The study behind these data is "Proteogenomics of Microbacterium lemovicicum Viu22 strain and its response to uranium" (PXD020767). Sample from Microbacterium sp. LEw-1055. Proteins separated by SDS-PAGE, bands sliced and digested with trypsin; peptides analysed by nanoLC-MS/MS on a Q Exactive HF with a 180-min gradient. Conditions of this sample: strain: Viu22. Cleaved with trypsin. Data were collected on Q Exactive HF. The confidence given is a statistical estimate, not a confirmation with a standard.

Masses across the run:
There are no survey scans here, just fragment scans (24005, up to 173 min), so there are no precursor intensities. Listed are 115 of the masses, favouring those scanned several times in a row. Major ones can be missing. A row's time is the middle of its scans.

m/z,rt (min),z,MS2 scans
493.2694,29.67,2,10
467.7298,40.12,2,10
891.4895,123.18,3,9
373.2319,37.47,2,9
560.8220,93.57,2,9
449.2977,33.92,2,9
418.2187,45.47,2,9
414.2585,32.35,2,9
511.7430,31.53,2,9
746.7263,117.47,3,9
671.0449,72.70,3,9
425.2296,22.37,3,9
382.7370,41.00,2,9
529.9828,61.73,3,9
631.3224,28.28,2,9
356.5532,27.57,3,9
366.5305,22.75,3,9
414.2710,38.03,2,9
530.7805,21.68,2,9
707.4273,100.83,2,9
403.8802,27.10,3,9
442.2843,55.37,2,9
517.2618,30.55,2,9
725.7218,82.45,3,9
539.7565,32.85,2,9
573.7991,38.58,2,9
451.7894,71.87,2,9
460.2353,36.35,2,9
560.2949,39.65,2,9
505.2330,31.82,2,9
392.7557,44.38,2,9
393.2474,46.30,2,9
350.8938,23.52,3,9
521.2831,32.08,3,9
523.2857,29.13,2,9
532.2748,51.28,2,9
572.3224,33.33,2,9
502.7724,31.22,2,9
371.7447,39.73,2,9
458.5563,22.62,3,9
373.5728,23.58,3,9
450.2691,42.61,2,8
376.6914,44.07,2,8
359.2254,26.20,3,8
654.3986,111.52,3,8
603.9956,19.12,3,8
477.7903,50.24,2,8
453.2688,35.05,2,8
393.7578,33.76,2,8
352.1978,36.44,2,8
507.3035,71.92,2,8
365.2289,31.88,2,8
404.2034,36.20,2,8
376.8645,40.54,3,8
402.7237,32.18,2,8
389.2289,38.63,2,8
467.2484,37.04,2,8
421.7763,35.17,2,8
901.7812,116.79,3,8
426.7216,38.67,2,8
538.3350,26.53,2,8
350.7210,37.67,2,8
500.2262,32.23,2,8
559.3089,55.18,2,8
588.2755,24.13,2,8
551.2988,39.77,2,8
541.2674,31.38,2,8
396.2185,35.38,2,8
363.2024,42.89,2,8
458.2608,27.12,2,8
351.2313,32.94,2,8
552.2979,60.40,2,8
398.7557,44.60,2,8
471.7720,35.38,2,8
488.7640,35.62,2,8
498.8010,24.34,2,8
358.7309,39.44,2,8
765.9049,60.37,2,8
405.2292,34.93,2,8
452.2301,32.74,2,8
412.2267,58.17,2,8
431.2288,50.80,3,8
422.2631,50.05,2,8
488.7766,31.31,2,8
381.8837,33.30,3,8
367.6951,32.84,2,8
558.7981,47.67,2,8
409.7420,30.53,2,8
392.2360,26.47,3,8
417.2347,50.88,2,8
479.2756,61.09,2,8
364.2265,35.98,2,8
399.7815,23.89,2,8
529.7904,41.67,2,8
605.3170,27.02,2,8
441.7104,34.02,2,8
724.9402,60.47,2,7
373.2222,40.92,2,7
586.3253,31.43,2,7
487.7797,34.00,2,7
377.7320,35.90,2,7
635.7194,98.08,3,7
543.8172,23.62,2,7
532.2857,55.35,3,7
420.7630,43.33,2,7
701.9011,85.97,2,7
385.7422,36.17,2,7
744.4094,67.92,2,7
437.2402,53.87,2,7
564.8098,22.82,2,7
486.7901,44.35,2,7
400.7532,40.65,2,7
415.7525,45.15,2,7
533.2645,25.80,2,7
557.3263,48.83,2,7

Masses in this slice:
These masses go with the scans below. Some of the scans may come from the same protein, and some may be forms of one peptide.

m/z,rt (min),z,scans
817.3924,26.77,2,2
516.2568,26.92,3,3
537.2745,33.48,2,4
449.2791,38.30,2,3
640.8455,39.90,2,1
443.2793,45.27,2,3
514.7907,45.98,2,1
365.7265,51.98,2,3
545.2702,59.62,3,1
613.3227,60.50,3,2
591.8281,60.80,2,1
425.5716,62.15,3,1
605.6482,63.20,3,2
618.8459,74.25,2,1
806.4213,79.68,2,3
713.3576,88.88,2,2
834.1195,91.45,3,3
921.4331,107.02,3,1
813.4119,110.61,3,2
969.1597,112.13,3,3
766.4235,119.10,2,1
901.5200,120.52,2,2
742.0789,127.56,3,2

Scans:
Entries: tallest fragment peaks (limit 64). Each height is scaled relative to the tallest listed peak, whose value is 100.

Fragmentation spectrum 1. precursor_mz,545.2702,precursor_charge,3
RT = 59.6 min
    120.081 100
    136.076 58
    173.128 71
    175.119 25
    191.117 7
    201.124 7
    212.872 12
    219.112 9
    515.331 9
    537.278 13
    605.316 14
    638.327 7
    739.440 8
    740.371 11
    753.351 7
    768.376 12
Proposed peptide: RLDYGYLDTGAAYR
Estimated probability: 0.90
Annotation:
immonium Y: 136.08
y1: 175.12
y5: 537.28
y6: 638.33
a6: 740.37
y7: 753.35
b6: 768.38

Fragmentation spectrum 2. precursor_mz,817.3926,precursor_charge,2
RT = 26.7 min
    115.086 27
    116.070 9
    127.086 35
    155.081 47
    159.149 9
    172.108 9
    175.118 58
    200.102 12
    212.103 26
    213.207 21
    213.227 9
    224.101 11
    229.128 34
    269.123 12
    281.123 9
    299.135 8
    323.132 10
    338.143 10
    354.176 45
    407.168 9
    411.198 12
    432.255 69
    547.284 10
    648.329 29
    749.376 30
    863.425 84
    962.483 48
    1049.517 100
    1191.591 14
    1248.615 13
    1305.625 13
Proposed peptide: none found

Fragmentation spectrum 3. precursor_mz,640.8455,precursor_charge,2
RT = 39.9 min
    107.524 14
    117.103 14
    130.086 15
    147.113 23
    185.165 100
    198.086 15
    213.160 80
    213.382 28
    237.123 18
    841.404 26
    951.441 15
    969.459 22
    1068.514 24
Proposed peptide: IVSSAATASAFQK
Estimated probability: 0.60
Protein: Cell division protein (MLI01_10900, A0A4Y4B344, Microbacterium maritypicum), if the peptide is right
Annotation:
y1-NH3: 130.09
y1: 147.11
a2: 185.17
b2: 213.16
y11: 1068.51

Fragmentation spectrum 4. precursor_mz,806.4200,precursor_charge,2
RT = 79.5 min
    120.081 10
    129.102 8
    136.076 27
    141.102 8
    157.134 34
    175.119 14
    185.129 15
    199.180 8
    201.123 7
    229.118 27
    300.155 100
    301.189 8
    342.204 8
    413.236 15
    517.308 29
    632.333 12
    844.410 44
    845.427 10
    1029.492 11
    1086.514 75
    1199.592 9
Proposed peptide: ALDLLGGQPDDATLGR
Estimated probability: 0.99
Annotation:
a2: 157.13
y1: 175.12
b2: 185.13
internal-LD-CO: 201.12
internal-LD: 229.12
b3: 300.16
internal-LDL: 342.20
b4: 413.24
y5: 517.31
y6: 632.33
y8: 844.41
y10: 1029.49
y11: 1086.51
y12: 1199.59

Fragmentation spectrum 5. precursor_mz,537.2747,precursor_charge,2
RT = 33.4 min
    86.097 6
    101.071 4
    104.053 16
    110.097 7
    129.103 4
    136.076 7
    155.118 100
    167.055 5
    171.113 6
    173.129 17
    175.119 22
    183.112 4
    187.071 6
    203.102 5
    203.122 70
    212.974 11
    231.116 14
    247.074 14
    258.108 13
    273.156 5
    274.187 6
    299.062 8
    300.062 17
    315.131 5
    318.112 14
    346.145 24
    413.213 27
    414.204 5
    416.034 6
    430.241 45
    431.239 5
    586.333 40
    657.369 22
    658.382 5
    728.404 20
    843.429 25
Proposed peptide: VMDAAGVPTGR
Estimated probability: 0.99
Protein: Phosphoribosylamine--glycine ligase (purD, A0AAJ5VC76, Microbacterium maritypicum)
Annotation:
immonium M: 104.05
y1: 175.12
internal-DA: 187.07
a2: 203.12
b2: 231.12
internal-MD: 247.07
internal-DAA: 258.11
internal-DAAG: 315.13
internal-MDA: 318.11
b3: 346.15
y4-NH3: 413.21
y4: 430.24
y6: 586.33
y7: 657.37
y8: 728.40
y9: 843.43

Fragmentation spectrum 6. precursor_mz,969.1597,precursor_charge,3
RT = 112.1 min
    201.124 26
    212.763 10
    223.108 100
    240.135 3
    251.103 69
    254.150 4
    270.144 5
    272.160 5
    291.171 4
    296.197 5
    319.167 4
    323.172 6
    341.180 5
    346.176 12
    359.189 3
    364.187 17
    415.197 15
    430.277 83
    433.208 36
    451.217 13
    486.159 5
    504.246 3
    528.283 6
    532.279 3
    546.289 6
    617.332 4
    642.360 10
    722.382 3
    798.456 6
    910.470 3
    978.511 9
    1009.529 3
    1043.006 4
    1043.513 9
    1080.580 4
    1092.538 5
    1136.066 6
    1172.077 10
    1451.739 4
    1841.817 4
Proposed peptide: SYLSLASVEGGMEIEELAVERPDALAR
Estimated probability: 0.90
Annotation:
internal-LS: 201.12
a2: 223.11
b2: 251.10
internal-SLA-H2O: 254.15
internal-SLA: 272.16
b3-H2O: 346.18
internal-SLAS: 359.19
b3: 364.19
y4: 430.28
b4-H2O: 433.21
b4: 451.22
y5-NH3: 528.28
b5-H2O: 546.29
b6-H2O: 617.33
y6: 642.36
y7: 798.46
y8-NH3: 910.47
y9-NH3: 1009.53
y19²⁺: 1043.01
y19²⁺+i: 1043.51
y10-NH3: 1080.58
y20²⁺: 1092.54
y21²⁺: 1136.07
b22-H2O²⁺: 1172.08
y13-NH3: 1451.74

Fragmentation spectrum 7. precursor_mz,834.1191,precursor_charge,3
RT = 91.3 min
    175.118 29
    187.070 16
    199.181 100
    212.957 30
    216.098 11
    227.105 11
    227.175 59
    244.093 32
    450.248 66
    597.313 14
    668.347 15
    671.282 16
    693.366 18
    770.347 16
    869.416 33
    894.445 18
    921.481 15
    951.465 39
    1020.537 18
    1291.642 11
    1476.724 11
Proposed peptide: LILTNEVAGLGGAGDVVEVKDGFAR
Estimated probability: 0.90
Annotation:
y1: 175.12
a2: 199.18
internal-TN: 216.10
b2: 227.18
internal-NE: 244.09
y4: 450.25
y6: 693.37
y8: 921.48
y9: 1020.54
y12: 1291.64
y15: 1476.72
Probably co-isolated: GFDHVDVVYESGEDGPEAFFQR, 3+, precursor 834.04. Ions: y4 597.31, y5 668.35, b7 770.35, b8 869.42, y7 894.45, y8 951.47

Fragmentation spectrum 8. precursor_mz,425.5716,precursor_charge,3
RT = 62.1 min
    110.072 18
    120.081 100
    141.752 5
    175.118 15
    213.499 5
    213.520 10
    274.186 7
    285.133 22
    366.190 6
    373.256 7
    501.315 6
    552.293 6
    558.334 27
Proposed peptide: HFVVSFGGAVVR
Estimated probability: 0.98
Annotation:
immonium H: 110.07
immonium F: 120.08
y1: 175.12
y2: 274.19
b2: 285.13
b3-H2O: 366.19
y3: 373.26
y5: 501.32
b5-H2O: 552.29
y6: 558.33

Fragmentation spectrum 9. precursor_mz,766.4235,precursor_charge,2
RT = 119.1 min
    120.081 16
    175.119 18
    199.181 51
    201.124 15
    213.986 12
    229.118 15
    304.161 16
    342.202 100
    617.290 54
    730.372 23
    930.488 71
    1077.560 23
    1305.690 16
Proposed peptide: LLDLFSILPSEER
Estimated probability: 0.98
Annotation:
immonium F: 120.08
y1: 175.12
a2: 199.18
internal-SI: 201.12
internal-LD: 229.12
y2: 304.16
b3: 342.20
y5: 617.29
y6: 730.37
y8: 930.49
y9: 1077.56

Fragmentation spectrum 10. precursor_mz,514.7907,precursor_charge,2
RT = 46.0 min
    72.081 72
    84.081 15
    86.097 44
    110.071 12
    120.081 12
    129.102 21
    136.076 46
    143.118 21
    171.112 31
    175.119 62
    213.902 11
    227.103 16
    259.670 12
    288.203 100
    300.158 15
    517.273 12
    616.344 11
Proposed peptide: VAEIVADVGR
Estimated probability: 0.99
Annotation:
immonium V: 72.08
immonium L/I: 86.10
a2: 143.12
b2: 171.11
y1: 175.12
b3: 300.16
y5: 517.27
y6: 616.34

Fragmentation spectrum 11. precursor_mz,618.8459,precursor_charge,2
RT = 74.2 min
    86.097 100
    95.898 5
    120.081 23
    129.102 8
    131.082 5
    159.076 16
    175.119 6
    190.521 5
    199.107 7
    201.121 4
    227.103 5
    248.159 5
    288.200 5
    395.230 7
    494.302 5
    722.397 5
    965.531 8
Proposed peptide: TGLSGVEVVFTK
Estimated probability: 0.99
Annotation:
immonium L/I: 86.10
immonium F: 120.08
y1-H2O: 129.10
a2: 131.08
b2: 159.08
internal-LS: 201.12
y2: 248.16
y3: 395.23
y4: 494.30
y6: 722.40
y9: 965.53

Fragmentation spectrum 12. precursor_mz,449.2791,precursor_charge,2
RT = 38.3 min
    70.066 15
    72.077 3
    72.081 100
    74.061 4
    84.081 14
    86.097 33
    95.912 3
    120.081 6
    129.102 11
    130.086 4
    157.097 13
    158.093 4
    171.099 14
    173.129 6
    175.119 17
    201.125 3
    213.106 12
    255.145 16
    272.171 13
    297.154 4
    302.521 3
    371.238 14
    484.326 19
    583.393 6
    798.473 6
Proposed peptide: VGGTVLVPR
Estimated probability: 0.99
Annotation:
immonium P: 70.07
immonium V: 72.08
immonium T: 74.06
immonium L/I: 86.10
a2: 129.10
b2: 157.10
y1-NH3: 158.09
internal-TV-CO: 173.13
y1: 175.12
internal-TV: 201.13
y2-NH3: 255.15
y2: 272.17
b4-H2O: 297.15
y3: 371.24
y4: 484.33
y5: 583.39
y8: 798.47

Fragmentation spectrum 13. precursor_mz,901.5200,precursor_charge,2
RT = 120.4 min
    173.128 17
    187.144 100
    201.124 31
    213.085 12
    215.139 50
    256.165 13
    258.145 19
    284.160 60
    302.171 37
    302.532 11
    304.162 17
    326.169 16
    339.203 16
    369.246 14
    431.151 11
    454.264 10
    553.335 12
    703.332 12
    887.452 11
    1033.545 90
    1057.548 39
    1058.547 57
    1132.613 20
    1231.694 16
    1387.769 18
Proposed peptide: TLSLGVVVPDITFELAK
Estimated probability: 0.90
Protein: a variant or close relative of Ribonucleoside-diphosphate reductase (NS220_17100, A0A147ESZ2, Microbacterium testaceum)
Annotation:
a2: 187.14
y2-NH3: 201.12
internal-PD: 213.09
b2: 215.14
internal-GVV: 256.17
internal-SLG: 258.15
b3-H2O: 284.16
b3: 302.17
internal-PDI: 326.17
internal-LGVV: 369.25
b5-H2O: 454.26
b6-H2O: 553.34
y9: 1033.55
y10: 1132.61
y11: 1231.69
y13: 1387.77

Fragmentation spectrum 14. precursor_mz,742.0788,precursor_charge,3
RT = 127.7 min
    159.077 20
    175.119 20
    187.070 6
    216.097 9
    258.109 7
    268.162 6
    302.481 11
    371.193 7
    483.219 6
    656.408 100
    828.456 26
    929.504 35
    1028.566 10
Proposed peptide: SAGADVVLIGEALVTGDPVATLR
Estimated probability: 0.90
Annotation:
b2: 159.08
y1: 175.12
internal-AD: 187.07
b3: 216.10
internal-GEA: 258.11
internal-IGEA: 371.19
b6-H2O: 483.22
y6: 656.41
y8: 828.46
y9: 929.50
y10: 1028.57

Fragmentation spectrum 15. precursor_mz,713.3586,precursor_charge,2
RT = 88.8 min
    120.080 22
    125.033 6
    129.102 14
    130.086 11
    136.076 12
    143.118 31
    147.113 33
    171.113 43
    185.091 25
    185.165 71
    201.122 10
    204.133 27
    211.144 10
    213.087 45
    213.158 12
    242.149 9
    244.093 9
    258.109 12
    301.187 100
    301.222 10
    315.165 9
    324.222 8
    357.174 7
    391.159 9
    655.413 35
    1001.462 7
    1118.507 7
Proposed peptide: VLPDFNEFYPGK
Estimated probability: 0.90
Annotation:
immonium F: 120.08
y1-H2O: 129.10
y1-NH3: 130.09
immonium Y: 136.08
y1: 147.11
internal-PD-CO: 185.09
a2: 185.17
y2: 204.13
internal-LP: 211.14
internal-PD: 213.09
b2: 213.16
internal-NE: 244.09
y3: 301.19
internal-FNE: 391.16
y8: 1001.46

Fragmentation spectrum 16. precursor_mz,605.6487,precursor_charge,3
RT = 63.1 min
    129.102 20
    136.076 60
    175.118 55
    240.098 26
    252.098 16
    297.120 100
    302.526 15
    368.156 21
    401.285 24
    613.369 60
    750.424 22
Proposed peptide: (pyro)-QGAGAVYLNAHHPDILR
Estimated probability: 0.90
Protein: Ribonucleoside-diphosphate reductase (NS220_17100, A0A147ESZ2, Microbacterium testaceum)
Annotation:
immonium Y: 136.08
y1: 175.12
b3: 240.10
b4: 297.12
b5: 368.16
y3: 401.29
y5: 613.37
y6: 750.42

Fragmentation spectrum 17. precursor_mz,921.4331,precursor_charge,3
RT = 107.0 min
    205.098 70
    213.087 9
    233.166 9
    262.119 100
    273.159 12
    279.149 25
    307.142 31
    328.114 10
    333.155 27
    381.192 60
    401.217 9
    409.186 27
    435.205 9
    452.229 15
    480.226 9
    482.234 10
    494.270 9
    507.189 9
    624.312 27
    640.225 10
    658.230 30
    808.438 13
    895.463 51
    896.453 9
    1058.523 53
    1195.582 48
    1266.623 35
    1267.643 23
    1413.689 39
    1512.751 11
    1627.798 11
Proposed peptide: GFGFIAPDDGSADVFAHYSAIAASGYR
Estimated probability: 0.99
Annotation:
b2: 205.10
internal-PD: 213.09
b3: 262.12
internal-PDD: 328.11
a4: 381.19
b4: 409.19
y4: 482.23
y6: 624.31
y8: 808.44
y9: 895.46
y10: 1058.52
y11: 1195.58
y12: 1266.62
y13: 1413.69
y14: 1512.75
y15: 1627.80

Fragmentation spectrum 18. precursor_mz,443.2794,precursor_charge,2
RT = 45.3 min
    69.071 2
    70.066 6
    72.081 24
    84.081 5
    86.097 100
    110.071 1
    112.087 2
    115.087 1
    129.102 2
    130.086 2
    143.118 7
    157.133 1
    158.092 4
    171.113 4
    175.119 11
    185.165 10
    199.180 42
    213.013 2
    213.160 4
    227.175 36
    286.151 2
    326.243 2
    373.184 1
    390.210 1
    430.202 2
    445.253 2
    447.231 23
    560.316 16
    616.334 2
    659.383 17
Proposed peptide: ILVLGSGAR
Estimated probability: 0.99
Protein: Phosphoribosylamine--glycine ligase (purD, A0AAJ5VC76, Microbacterium maritypicum)
Annotation:
immonium V: 72.08
immonium L/I: 86.10
immonium R-NH3: 112.09
internal-LG-CO: 143.12
y1-NH3: 158.09
internal-LG: 171.11
y1: 175.12
internal-LV-CO: 185.17
a2: 199.18
internal-LV: 213.16
b2: 227.18
y3-NH3: 286.15
b3: 326.24
y4-NH3: 373.18
y4: 390.21
y5-NH3: 430.20
y5: 447.23
y6: 560.32
y7: 659.38

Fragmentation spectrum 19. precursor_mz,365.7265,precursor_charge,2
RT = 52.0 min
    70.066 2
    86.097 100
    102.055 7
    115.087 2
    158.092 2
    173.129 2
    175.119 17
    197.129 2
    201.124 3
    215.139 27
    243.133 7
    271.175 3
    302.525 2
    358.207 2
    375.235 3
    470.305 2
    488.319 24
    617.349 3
Proposed peptide: TLALANK
Estimated probability: 0.75
Protein: 1-deoxy-D-xylulose 5-phosphate reductoisomerase (dxr, A0A147EXT5, Microbacterium testaceum), if the peptide is right
Annotation:
immonium L/I: 86.10
b2-H2O: 197.13
b2: 215.14
b5: 470.31

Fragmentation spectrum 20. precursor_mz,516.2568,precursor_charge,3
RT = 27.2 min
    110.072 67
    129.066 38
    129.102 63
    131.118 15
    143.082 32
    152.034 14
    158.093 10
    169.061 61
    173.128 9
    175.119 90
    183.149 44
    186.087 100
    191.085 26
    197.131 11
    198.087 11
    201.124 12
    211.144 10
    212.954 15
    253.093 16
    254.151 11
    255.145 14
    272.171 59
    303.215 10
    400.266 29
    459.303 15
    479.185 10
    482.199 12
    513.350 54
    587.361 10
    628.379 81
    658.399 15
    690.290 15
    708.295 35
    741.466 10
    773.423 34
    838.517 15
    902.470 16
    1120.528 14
Proposed peptide: no confident match
Several fragments fit a peptide of similar m/z: PEHDASAPIDIKPR, 3+, precursor 515.94. Ions: y1 175.12, y2 272.17, y3 400.27, b4 479.19, y4 513.35, y5 628.38, b7 708.30, y6 741.47, y7 838.52

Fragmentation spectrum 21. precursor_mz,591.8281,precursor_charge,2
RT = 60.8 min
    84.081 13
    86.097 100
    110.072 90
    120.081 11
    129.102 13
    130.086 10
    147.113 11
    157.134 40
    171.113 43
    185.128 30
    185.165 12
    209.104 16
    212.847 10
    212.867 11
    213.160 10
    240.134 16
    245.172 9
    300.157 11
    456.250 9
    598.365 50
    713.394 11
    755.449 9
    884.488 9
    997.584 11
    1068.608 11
Proposed peptide: ALDAVDPIAAAR
Estimated probability: 0.90
Annotation:
immonium L/I: 86.10
a2: 157.13
internal-AV: 171.11
b2: 185.13
b3: 300.16
y6: 598.37
y7: 713.39

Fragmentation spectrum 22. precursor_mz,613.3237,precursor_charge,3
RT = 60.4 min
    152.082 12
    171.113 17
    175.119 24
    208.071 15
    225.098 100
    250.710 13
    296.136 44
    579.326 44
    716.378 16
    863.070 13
Proposed peptide: SHAIGLGQMNLHGYLAR
Estimated probability: 0.90
Protein: Ribonucleoside-diphosphate reductase (NS220_17100, A0A147ESZ2, Microbacterium testaceum)
Annotation:
internal-IG: 171.11
y1: 175.12
b2: 225.10
b3: 296.14
b6: 579.33
y6: 716.38

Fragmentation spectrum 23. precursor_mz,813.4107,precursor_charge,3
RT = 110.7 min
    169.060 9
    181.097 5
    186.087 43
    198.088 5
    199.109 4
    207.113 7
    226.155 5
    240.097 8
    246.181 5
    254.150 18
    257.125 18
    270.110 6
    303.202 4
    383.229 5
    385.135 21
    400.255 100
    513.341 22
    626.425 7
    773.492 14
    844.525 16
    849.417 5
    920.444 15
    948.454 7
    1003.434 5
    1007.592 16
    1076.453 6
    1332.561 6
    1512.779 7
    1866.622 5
Proposed peptide: unknown

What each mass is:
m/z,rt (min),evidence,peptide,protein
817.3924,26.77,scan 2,unknown,-
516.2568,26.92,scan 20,unknown,-
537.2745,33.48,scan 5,VMDAAGVPTGR,purD
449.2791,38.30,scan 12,VGGTVLVPR,-
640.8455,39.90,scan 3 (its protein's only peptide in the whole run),IVSSAATASAFQK (uncertain),"Cell division protein (A0A4Y4B344), if the peptide is right (rests on one peptide)"
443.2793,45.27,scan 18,ILVLGSGAR,purD
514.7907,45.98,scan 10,VAEIVADVGR,-
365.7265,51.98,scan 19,TLALANK (uncertain),"dxr, if the peptide is right"
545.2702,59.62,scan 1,RLDYGYLDTGAAYR,-
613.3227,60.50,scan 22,SHAIGLGQMNLHGYLAR,Ribonucleoside-diphosphate reductase (A0A147ESZ2)
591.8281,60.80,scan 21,ALDAVDPIAAAR,-
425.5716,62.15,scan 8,HFVVSFGGAVVR,-
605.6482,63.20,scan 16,(pyro)-QGAGAVYLNAHHPDILR,Ribonucleoside-diphosphate reductase (A0A147ESZ2)
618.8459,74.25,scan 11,TGLSGVEVVFTK,-
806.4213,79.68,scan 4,ALDLLGGQPDDATLGR,-
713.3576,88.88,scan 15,VLPDFNEFYPGK,-
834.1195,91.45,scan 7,LILTNEVAGLGGAGDVVEVKDGFAR,-
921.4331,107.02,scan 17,GFGFIAPDDGSADVFAHYSAIAASGYR,-
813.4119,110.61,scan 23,unknown,-
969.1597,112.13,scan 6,SYLSLASVEGGMEIEELAVERPDALAR,-
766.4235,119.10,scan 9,LLDLFSILPSEER,-
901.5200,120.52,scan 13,TLSLGVVVPDITFELAK,a variant or close relative of Ribonucleoside-diphosphate reductase (A0A147ESZ2)
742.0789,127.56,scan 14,SAGADVVLIGEALVTGDPVATLR,-

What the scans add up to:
- Scans 5 and 18: 2 peptides of Phosphoribosylamine--glycine ligase (purD, A0AAJ5VC76, Microbacterium maritypicum). These scans cover residues 3-11 and 109-119 of its 425 residues.
- Scans 13, 16 and 22: 3 peptides of Ribonucleoside-diphosphate reductase (NS220_17100, A0A147ESZ2, Microbacterium testaceum) or of its close relatives.